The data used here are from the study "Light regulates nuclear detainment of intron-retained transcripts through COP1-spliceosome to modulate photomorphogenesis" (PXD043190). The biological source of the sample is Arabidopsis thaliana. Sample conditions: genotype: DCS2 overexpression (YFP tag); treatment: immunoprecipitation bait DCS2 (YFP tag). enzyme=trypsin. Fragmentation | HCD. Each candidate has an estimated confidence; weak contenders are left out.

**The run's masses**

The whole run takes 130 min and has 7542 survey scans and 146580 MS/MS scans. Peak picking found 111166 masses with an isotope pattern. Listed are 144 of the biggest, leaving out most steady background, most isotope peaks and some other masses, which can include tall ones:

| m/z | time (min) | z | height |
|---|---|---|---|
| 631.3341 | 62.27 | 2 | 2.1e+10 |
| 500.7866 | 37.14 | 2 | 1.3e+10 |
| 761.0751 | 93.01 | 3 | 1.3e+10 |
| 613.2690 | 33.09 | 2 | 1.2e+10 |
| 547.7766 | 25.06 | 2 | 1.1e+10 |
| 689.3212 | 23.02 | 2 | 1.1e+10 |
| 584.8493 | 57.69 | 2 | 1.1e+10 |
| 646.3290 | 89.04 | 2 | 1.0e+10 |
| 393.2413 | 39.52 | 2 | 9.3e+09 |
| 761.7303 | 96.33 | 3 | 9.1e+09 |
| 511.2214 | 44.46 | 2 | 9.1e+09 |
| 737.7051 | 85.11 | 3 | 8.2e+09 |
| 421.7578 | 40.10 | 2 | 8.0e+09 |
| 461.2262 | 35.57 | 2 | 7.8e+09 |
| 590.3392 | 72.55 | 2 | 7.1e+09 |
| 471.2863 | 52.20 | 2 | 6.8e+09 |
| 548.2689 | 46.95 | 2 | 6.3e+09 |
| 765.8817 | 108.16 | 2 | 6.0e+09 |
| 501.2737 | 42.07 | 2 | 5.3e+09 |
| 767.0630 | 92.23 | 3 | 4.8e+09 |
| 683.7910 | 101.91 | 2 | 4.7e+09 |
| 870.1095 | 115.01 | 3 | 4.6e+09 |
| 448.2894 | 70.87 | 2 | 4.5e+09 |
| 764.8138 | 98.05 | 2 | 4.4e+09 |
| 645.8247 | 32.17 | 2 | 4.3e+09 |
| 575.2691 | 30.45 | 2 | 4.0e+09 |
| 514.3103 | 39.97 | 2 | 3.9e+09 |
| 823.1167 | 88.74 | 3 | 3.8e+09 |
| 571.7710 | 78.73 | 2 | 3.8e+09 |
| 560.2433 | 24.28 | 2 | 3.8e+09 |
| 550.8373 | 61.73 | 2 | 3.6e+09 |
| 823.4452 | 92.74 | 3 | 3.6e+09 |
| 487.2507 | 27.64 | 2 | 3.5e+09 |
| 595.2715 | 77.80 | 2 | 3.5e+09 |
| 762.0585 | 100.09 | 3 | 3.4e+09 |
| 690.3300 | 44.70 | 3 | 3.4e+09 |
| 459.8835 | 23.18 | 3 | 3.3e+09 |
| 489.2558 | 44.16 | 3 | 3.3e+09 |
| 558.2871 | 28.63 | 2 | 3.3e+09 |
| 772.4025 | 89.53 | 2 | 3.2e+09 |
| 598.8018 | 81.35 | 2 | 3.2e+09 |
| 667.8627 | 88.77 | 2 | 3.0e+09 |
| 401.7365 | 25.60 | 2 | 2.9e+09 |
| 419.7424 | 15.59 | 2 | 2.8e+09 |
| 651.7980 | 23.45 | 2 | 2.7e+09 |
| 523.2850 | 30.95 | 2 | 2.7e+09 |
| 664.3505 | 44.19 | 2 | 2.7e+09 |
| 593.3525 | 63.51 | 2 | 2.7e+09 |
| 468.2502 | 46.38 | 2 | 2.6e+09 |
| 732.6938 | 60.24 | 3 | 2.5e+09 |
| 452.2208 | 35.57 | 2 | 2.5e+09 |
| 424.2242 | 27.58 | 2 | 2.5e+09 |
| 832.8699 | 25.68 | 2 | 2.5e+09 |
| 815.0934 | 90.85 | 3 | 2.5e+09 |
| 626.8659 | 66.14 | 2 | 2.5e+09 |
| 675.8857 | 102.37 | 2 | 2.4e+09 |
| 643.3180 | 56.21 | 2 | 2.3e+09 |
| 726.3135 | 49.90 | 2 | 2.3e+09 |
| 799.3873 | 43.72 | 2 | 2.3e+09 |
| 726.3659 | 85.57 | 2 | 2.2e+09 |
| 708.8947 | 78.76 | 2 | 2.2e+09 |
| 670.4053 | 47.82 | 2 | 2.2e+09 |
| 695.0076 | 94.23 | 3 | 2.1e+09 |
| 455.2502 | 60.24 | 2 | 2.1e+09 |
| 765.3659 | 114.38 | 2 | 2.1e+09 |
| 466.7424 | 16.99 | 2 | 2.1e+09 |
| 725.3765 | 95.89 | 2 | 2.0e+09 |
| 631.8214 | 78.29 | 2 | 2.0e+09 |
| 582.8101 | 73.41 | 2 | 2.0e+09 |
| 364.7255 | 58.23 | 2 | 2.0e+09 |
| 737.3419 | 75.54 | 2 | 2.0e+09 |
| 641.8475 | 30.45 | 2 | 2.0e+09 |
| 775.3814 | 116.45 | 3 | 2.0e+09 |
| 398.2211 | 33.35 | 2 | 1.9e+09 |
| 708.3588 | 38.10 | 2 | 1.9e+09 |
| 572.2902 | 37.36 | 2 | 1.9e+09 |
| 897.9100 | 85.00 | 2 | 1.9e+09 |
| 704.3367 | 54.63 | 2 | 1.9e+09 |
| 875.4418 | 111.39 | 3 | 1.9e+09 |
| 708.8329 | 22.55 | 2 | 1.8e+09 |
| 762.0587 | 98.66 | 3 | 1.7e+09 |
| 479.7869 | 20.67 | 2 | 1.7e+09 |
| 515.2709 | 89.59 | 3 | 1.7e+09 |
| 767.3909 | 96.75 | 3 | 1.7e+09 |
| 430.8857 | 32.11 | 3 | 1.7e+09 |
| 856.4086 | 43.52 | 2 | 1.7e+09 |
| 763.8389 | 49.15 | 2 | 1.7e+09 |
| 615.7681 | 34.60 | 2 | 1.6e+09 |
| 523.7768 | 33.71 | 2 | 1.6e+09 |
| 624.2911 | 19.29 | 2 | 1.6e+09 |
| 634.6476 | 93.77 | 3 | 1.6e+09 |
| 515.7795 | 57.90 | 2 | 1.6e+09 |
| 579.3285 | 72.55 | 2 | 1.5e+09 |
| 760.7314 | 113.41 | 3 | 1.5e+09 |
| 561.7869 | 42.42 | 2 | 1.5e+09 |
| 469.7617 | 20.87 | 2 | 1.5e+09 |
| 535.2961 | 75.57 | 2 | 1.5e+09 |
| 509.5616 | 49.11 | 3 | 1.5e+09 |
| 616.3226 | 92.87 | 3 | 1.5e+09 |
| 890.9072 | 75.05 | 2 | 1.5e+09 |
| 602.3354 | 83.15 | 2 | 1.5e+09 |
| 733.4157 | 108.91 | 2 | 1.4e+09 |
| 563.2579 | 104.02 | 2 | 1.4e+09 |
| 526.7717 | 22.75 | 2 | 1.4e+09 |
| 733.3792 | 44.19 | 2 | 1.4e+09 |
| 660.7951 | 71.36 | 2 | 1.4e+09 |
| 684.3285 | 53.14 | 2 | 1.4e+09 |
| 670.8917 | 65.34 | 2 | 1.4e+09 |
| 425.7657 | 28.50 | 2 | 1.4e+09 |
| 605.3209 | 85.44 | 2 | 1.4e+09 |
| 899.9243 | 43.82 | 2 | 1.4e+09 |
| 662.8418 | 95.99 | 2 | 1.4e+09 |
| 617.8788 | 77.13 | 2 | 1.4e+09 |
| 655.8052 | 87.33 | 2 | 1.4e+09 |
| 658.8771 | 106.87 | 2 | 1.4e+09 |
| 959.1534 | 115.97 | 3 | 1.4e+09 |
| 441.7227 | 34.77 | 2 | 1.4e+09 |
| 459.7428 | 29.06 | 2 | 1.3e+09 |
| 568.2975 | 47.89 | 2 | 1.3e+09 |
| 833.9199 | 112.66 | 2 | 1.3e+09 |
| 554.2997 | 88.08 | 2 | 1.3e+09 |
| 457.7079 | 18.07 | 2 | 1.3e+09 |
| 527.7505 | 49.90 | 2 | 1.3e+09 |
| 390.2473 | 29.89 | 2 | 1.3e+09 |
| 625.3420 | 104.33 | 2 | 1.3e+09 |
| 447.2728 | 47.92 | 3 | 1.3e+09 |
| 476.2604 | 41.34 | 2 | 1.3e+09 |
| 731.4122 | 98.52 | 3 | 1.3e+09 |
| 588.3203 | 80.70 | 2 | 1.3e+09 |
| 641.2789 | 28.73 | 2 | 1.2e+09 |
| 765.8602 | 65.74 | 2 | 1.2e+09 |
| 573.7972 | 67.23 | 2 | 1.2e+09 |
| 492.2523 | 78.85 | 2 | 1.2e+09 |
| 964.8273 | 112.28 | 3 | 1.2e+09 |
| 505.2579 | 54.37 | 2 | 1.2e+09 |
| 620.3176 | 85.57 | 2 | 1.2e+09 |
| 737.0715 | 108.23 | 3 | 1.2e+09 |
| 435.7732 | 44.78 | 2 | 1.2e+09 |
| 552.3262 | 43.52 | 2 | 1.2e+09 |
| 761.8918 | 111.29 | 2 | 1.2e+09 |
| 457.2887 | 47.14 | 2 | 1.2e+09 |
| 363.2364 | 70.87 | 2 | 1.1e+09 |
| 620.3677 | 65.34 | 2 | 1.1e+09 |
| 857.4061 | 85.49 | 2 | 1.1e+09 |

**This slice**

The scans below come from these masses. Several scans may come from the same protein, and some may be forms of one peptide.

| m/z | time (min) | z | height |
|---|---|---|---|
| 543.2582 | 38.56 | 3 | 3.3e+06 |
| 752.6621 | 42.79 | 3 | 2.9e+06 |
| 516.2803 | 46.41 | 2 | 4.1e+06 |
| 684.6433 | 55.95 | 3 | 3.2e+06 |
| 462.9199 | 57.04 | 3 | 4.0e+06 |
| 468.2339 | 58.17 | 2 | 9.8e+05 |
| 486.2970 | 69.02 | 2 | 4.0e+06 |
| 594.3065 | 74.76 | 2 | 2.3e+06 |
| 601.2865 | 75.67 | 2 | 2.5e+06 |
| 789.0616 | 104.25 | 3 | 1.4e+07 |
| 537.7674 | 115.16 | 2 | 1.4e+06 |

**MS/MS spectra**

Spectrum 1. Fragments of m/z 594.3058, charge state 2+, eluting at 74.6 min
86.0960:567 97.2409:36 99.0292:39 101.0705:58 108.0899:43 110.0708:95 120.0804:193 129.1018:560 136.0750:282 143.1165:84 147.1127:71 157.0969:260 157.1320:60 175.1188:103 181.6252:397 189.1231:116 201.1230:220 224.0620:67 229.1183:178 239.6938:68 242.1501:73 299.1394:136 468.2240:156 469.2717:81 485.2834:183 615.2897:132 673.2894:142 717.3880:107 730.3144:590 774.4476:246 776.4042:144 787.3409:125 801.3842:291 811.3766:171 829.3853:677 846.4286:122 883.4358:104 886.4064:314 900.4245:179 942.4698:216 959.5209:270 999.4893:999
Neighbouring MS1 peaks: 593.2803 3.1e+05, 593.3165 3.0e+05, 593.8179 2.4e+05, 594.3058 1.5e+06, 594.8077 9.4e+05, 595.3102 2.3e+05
Sequences that fit:
  GVSSHFDVIGVA - 99%
Source protein: Protein RETICULATA-RELATED 1, chloroplastic (AN1_LOCUS23219, A0A654G4D5)
Peaks accounted for:
189.1231	y2
157.0969	b2
468.2240	b5
615.2897	b6
730.3144	b7
829.3853	b8
942.4698	b9
999.4893	b10
299.1394	b6-18^2
811.3766	b8-18
129.1018	a2
801.3842	a8
86.0960	imm(L/I)
110.0708	imm(H)
120.0804	imm(F)

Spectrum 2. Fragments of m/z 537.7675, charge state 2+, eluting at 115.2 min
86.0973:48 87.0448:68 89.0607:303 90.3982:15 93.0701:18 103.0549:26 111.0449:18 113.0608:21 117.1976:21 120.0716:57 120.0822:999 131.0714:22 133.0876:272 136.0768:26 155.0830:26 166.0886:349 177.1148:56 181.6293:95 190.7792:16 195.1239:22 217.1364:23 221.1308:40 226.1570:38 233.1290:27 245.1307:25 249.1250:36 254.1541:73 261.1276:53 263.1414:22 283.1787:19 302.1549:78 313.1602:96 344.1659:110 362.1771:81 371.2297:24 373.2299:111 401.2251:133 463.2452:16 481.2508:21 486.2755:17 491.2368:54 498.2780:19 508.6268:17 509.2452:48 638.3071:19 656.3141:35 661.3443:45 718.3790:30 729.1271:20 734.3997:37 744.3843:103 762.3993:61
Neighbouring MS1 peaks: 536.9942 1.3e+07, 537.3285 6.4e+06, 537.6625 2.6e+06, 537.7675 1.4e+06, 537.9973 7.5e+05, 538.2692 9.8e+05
Sequences that fit:
  FPGVPYTFF - 99%
Source protein: Phospholipase D alpha 1 (PLDALPHA1, Q38882) (or a close relative)
Peaks accounted for:
166.0886	y1
313.1602	y2
245.1307	b2
302.1549	b3
401.2251	b4
498.2780	b5
661.3443	b6
762.3993	b7
656.3141	y5-18
744.3843	b7-18
217.1364	a2
373.2299	a4
734.3997	a7
155.0830	int. PG
221.1308	int. TF-28
249.1250	int. TF
254.1541	int. PGV
261.1276	int. PY
344.1659	int. PYT-18
362.1771	int. PYT
509.2452	int. PYTF
120.0822	imm(F)
136.0768	imm(Y)

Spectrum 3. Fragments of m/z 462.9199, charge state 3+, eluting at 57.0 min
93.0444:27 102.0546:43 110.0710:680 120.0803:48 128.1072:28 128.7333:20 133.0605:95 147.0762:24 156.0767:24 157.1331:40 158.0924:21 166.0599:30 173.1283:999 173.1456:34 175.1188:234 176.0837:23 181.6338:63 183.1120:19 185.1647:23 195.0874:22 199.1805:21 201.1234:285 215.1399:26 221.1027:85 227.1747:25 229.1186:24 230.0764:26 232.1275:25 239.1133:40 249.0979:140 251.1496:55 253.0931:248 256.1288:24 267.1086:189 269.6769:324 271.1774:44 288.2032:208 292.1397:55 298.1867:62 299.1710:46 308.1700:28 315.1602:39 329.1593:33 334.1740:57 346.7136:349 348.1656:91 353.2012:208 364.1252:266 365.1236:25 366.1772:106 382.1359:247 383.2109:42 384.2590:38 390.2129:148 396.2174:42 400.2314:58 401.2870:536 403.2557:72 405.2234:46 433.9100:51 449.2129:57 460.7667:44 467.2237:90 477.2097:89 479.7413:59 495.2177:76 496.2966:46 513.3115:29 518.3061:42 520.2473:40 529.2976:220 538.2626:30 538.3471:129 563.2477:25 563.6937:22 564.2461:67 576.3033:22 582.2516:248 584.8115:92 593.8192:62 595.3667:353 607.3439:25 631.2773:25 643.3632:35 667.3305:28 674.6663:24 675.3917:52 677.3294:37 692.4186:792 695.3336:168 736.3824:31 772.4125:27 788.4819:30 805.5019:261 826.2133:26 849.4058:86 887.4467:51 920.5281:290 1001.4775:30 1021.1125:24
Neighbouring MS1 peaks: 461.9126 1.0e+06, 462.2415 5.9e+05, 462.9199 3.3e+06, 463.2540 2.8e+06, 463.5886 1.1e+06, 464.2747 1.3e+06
Sequences that fit:
  SLEHDLPGHLLR - 99%
Source protein: Phospholipase D alpha 1 (PLDALPHA1, Q38882) (or a close relative)
Peaks accounted for:
175.1188	y1
288.2032	y2
401.2870	y3
538.3471	y4
269.6769	y4^2
595.3667	y5
298.1867	y5^2
692.4186	y6
346.7136	y6^2
805.5019	y7
403.2557	y7^2
920.5281	y8
460.7667	y8^2
529.2976	y9^2
353.2012	y9^3
593.8192	y10^2
396.2174	y10^3
433.9100	y11^3
201.1234	b2
467.2237	b4
582.2516	b5
695.3336	b6
849.4058	b8
158.0924	y1-17
271.1774	y2-17
384.2590	y3-17
675.3917	y6-17
788.4819	y7-17
584.8115	y10-18^2
183.1120	b2-18
449.2129	b4-18
564.2461	b5-18
677.3294	b6-18
173.1283	a2
195.0874	int. GH
199.1805	int. LL-28
227.1747	int. LL
229.1186	int. DL
239.1133	int. EH-28
249.0979	int. EH-18
251.1496	int. HL
253.0931	int. HD
267.1086	int. EH
292.1397	int. PGH
308.1700	int. GHL
364.1252	int. EHD-18
366.1772	int. HDL
382.1359	int. EHD
405.2234	int. LPGH
495.2177	int. LEHD
518.3061	int. PGHLL
102.0546	imm(E)
110.0710	imm(H)

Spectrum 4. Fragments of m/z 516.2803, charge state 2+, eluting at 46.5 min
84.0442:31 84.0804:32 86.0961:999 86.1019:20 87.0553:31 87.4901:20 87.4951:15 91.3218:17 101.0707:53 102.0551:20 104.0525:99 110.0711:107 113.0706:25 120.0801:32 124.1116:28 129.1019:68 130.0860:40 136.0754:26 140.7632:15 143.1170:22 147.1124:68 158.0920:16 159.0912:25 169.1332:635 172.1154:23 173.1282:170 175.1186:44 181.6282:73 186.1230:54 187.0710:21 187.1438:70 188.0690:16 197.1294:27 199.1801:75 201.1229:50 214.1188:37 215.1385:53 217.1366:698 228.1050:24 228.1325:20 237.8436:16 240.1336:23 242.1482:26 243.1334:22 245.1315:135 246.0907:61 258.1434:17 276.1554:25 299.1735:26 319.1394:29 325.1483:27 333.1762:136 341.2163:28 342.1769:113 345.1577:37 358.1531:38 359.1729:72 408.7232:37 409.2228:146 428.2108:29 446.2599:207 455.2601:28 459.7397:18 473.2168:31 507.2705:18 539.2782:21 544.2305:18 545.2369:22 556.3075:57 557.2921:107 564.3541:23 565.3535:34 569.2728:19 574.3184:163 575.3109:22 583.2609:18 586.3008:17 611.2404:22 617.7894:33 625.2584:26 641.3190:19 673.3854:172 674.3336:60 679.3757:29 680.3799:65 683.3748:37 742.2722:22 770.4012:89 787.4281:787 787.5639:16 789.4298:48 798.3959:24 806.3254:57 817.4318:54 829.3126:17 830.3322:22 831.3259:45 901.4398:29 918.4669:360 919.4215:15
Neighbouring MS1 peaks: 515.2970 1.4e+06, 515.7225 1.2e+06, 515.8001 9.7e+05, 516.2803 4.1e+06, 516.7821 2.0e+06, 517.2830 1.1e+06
Sequences that fit:
  IMNVQLGEK - 99%
Source protein: Protein RETICULATA-RELATED 1, chloroplastic (AN1_LOCUS23219, A0A654G4D5)
Peaks accounted for:
147.1124	y1
276.1554	y2
333.1762	y3
446.2599	y4
574.3184	y5
673.3854	y6
787.4281	y7
918.4669	y8
459.7397	y8^2
245.1315	b2
359.1729	b3
586.3008	b5
129.1019	y1-18
130.0860	y1-17
258.1434	y2-18
556.3075	y5-18
557.2921	y5-17
770.4012	y7-17
901.4398	y8-17
569.2728	b5-17
217.1366	a2
507.2705	prec-18^2
186.1230	int. NV-28
187.0710	int. GE
214.1188	int. NV
228.1325	int. VQ
242.1482	int. QL
246.0907	int. MN
299.1735	int. QLG
341.2163	int. VQL
342.1769	int. NVQ
345.1577	int. MNV
428.2108	int. QLGE
455.2601	int. NVQL
473.2168	int. MNVQ
84.0442	imm(E-18)
84.0804	imm(K-17)
86.0961	imm(L/I)
87.0553	imm(N)
101.0707	imm(Q)
102.0551	imm(E)
104.0525	imm(M)

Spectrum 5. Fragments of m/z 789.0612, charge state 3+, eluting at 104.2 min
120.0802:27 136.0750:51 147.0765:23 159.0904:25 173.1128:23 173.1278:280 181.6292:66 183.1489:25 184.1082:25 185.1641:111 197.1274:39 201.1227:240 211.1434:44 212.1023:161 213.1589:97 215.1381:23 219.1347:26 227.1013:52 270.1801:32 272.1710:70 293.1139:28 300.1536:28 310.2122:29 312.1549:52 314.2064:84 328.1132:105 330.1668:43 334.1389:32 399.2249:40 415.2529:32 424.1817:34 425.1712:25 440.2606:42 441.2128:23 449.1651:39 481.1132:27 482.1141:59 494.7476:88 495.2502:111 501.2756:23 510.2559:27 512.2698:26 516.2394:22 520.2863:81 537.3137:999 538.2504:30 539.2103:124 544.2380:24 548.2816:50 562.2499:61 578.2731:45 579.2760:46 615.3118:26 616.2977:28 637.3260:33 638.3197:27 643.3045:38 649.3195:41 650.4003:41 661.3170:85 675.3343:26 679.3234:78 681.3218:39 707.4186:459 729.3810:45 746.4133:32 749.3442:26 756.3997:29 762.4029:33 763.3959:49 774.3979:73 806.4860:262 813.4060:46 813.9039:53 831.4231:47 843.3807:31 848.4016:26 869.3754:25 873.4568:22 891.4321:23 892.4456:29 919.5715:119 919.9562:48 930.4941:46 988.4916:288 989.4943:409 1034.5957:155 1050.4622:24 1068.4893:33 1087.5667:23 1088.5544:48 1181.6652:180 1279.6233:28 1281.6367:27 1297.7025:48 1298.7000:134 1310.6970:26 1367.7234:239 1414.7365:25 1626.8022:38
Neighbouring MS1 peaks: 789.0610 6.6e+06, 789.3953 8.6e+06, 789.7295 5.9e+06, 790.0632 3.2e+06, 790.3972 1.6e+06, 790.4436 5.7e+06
Sequences that fit:
  SLLTDPNPDDPLVPEIAHMYK - 99%
Source protein: Ubiquitin-conjugating enzyme E2 28 (UBC28, Q94F47) (or a close relative)
Peaks accounted for:
441.2128	y3
578.2731	y4
649.3195	y5
762.4029	y6
891.4321	y7
988.4916	y8
494.7476	y8^2
1087.5667	y9
1297.7025	y11
201.1227	b2
314.2064	b3
415.2529	b4
1068.4893	b10
147.0765	y2-17^2
424.1817	y3-17
512.2698	b5-18
1050.4622	b10-18
173.1278	a2
136.0750	imm(Y)

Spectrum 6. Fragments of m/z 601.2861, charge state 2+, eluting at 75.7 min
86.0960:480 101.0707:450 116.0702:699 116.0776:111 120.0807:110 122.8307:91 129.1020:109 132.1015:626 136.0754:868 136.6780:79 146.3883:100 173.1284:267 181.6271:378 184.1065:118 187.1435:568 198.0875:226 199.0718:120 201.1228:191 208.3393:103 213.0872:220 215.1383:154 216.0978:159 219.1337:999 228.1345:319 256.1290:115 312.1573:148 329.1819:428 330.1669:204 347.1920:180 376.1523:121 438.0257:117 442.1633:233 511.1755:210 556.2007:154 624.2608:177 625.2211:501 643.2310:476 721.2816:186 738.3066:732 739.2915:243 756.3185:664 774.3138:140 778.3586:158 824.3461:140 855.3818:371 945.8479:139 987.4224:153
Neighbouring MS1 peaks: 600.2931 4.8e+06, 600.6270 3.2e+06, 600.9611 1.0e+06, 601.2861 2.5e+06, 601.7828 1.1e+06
Sequences that fit:
  NPDDGGSIVQSL - 99%
Source protein: Phospholipase D alpha 1 (PLDALPHA1, Q38882)
Peaks accounted for:
132.1015	y1
219.1337	y2
347.1920	y3
556.2007	b6
643.2310	b7
756.3185	b8
855.3818	b9
201.1228	y2-18
329.1819	y3-18
330.1669	y3-17
625.2211	b7-18
738.3066	b8-18
739.2915	b8-17
184.1065	a2
198.0875	int. QS-18
213.0872	int. PD
216.0978	int. QS
228.1345	int. VQ
86.0960	imm(L/I)
101.0707	imm(Q)

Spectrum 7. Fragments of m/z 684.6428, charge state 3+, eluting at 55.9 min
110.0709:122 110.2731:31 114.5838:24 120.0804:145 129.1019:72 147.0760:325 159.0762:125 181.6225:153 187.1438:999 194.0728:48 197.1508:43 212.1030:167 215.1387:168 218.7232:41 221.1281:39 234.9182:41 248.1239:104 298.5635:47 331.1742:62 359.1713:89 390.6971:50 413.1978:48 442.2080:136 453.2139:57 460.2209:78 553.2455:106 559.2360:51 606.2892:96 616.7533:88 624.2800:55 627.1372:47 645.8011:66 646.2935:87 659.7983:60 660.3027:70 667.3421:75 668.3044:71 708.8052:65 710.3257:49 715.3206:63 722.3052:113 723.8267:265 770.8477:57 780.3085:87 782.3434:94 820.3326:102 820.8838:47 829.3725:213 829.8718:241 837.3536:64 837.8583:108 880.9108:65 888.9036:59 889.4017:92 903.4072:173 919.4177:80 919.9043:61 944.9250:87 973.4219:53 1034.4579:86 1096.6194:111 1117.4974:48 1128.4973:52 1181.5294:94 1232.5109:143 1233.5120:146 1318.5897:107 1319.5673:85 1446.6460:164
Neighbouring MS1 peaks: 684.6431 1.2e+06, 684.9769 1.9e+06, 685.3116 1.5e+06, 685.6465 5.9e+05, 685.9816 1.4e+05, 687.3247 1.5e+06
Sequences that fit:
  TLDTVHHDDFHQPNFTGA - 99%
Source protein: Phospholipase D alpha 1 (PLDALPHA1, Q38882)
Peaks accounted for:
147.0760	y2
248.1239	y3
606.2892	y6
215.1387	b2
667.3421	b6
919.4177	b8
460.2209	b8^2
1034.4579	b9
1181.5294	b10
1318.5897	b11
659.7983	b11^2
1446.6460	b12
723.8267	b12^2
829.3725	b14^2
413.1978	b4-18
715.3206	b12-17^2
944.9250	b16-17^2
973.4219	b17-17^2
187.1438	a2
159.0762	int. TG
212.1030	int. PN
359.1713	int. PNF
453.2139	int. DTVH
110.0709	imm(H)
120.0804	imm(F)
660.3027	b11^2 iso1
829.8718	b14^2 iso1

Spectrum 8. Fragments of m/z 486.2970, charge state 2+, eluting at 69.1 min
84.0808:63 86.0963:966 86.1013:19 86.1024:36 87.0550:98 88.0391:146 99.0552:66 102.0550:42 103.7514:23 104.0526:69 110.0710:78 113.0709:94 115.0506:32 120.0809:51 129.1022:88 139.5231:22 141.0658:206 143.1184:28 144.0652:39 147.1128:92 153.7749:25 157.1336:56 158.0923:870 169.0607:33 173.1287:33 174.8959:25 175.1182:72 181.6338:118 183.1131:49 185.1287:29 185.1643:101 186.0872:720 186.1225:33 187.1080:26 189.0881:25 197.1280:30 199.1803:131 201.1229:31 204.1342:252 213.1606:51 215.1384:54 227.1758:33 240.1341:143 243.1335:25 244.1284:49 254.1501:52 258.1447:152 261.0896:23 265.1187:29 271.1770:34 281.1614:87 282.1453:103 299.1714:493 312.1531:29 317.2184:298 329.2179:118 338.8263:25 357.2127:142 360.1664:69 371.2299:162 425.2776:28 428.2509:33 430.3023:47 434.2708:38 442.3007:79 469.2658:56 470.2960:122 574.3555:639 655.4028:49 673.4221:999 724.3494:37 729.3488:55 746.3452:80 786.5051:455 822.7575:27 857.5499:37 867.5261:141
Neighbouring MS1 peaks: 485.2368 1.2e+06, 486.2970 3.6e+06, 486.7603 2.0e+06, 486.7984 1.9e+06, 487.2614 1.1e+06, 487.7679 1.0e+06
Sequences that fit:
  NAIVSGLLGK - 99%
Source protein: Protein RETICULATA-RELATED 1, chloroplastic (AN1_LOCUS23219, A0A654G4D5)
Peaks accounted for:
147.1128	y1
204.1342	y2
317.2184	y3
430.3023	y4
574.3555	y6
673.4221	y7
786.5051	y8
857.5499	y9
186.0872	b2
299.1714	b3
129.1022	y1-18
186.1225	y2-18
187.1080	y2-17
470.2960	y5-17
169.0607	b2-17
281.1614	b3-18
282.1453	b3-17
87.0550	a1
158.0923	a2
271.1770	a3
157.1336	int. AI-28
185.1287	int. AI
185.1643	int. IV-28
199.1803	int. LL-28
213.1606	int. IV
227.1758	int. LL
240.1341	int. SGL-18
244.1284	int. VSG
258.1447	int. SGL
357.2127	int. IVSG
371.2299	int. AIVS
84.0808	imm(K-17)
86.0963	imm(L/I)

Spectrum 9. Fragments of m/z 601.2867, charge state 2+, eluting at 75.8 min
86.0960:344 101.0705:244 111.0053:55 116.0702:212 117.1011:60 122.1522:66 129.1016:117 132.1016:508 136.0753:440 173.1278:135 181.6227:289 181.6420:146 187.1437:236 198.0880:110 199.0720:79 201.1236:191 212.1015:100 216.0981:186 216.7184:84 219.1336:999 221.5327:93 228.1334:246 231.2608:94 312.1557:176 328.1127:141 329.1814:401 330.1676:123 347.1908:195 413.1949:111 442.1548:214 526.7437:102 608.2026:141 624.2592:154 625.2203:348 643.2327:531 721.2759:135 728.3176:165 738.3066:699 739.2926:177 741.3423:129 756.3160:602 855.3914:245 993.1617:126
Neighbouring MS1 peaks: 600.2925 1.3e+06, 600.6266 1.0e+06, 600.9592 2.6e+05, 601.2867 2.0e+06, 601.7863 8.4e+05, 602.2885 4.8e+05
The same precursor as scan 6 and at about the same time. Recurring here: scan 6's b7, b8, b9, y1, y2 and y3.
Sequences that fit:
  NPDDGGSIVQSL - 99%
Source protein: Phospholipase D alpha 1 (PLDALPHA1, Q38882)
Peaks accounted for:
132.1016	y1
219.1336	y2
347.1908	y3
212.1015	b2
442.1548	b4
643.2327	b7
756.3160	b8
855.3914	b9
201.1236	y2-18
329.1814	y3-18
330.1676	y3-17
625.2203	b7-18
738.3066	b8-18
739.2926	b8-17
728.3176	a8
198.0880	int. QS-18
216.0981	int. QS
228.1334	int. VQ
328.1127	int. PDD
86.0960	imm(L/I)
101.0705	imm(Q)

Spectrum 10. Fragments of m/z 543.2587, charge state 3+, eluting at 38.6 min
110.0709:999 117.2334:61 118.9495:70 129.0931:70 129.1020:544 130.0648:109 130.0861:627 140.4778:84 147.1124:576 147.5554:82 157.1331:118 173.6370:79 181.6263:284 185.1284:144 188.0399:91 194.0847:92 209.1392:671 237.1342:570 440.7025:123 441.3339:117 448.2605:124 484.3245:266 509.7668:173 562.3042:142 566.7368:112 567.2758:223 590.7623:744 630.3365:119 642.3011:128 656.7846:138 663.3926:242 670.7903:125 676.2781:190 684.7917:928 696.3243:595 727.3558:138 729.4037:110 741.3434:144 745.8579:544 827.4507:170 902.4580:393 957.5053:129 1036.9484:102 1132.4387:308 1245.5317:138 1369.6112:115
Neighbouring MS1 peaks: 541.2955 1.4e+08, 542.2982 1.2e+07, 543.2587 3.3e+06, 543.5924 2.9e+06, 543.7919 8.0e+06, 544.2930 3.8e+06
Sequences that fit:
  HVEEDRNWNMGIK - 99%
Source protein: Phospholipase D alpha 1 (PLDALPHA1, Q38882)
Peaks accounted for:
147.1124	y1
448.2605	y4
562.3042	y5
509.7668	y8^2
567.2758	y9^2
696.3243	y11^2
745.8579	y12^2
237.1342	b2
440.7025	b7^2
590.7623	b9^2
684.7917	b11^2
741.3434	b12^2
129.1020	y1-18
130.0861	y1-17
676.2781	b11-17^2
209.1392	a2
110.0709	imm(H)

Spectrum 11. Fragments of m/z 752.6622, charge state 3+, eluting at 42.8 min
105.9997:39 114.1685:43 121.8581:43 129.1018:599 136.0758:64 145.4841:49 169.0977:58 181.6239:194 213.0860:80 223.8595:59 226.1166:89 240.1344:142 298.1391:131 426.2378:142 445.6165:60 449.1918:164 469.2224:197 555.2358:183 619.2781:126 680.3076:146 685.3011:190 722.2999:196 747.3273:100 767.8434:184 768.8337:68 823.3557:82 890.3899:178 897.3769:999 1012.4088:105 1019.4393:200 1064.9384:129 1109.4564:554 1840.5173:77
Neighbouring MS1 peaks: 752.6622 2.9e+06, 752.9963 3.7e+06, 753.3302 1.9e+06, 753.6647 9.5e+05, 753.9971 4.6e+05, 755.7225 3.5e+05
Sequences that fit:
  KDGEYEPAEKPDPDTDYMR - 90%
Source protein: Phospholipase D alpha 1 (PLDALPHA1, Q38882)
Peaks accounted for:
469.2224	y3
685.3011	y5
897.3769	y7
449.1918	y7^2
1012.4088	y8
1109.4564	y9
555.2358	y9^2
619.2781	y10^2
767.8434	y13^2
722.2999	b6
890.3899	b8
1019.4393	b9
680.3076	b12^2
823.3557	y14-18^2
226.1166	b2-18
169.0977	int. PA
213.0860	int. PD
298.1391	int. EPA
426.2378	int. PAEK
136.0758	imm(Y)

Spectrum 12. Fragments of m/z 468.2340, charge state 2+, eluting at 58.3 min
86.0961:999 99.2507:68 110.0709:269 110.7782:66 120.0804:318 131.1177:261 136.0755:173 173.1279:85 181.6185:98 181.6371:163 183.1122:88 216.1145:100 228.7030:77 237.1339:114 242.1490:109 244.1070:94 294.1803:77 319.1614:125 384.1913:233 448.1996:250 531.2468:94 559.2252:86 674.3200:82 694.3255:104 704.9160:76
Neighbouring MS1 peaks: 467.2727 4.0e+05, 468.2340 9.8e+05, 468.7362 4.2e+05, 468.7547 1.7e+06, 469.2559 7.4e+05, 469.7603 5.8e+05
Sequences that fit:
  LQYFHVE - 85%
Source protein: Phospholipase D alpha 1 (PLDALPHA1, Q38882)
Peaks accounted for:
384.1913	y3
531.2468	y4
694.3255	y5
242.1490	b2
237.1339	int. HV
448.1996	int. YFH
86.0961	imm(L/I)
110.0709	imm(H)
120.0804	imm(F)
136.0755	imm(Y)

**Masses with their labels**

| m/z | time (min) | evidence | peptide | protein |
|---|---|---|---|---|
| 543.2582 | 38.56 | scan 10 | HVEEDRNWNMGIK | PLDALPHA1 |
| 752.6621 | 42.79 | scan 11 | KDGEYEPAEKPDPDTDYMR | PLDALPHA1 |
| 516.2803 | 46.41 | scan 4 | IMNVQLGEK | Protein RETICULATA-RELATED 1, chloroplastic (A0A654G4D5) |
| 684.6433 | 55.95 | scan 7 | TLDTVHHDDFHQPNFTGA | PLDALPHA1 |
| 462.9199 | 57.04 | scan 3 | SLEHDLPGHLLR | PLDALPHA1 (or a close relative) |
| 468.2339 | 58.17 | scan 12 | LQYFHVE | PLDALPHA1 |
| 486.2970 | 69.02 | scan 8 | NAIVSGLLGK | Protein RETICULATA-RELATED 1, chloroplastic (A0A654G4D5) |
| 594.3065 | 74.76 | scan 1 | GVSSHFDVIGVA | Protein RETICULATA-RELATED 1, chloroplastic (A0A654G4D5) |
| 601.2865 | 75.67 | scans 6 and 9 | NPDDGGSIVQSL | PLDALPHA1 |
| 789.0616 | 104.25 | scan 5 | SLLTDPNPDDPLVPEIAHMYK | UBC28 (or a close relative) |
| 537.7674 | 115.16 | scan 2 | FPGVPYTFF | PLDALPHA1 (or a close relative) |

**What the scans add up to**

- Scans 1, 4 and 8: 3 peptides of Protein RETICULATA-RELATED 1, chloroplastic (AN1_LOCUS23219, A0A654G4D5). These scans cover residues 411-422, 431-439 and 483-492 of its 521 residues.
- Scans 2, 3, 6, 7, 9, 10, 11 and 12: 7 peptides of Phospholipase D alpha 1 (PLDALPHA1, Q38882). These scans cover residues 146-162, 166-174, 312-323, 377-394, 631-649 and 758-769 of its 810 residues. 2 of the peptides could also come from a close relative.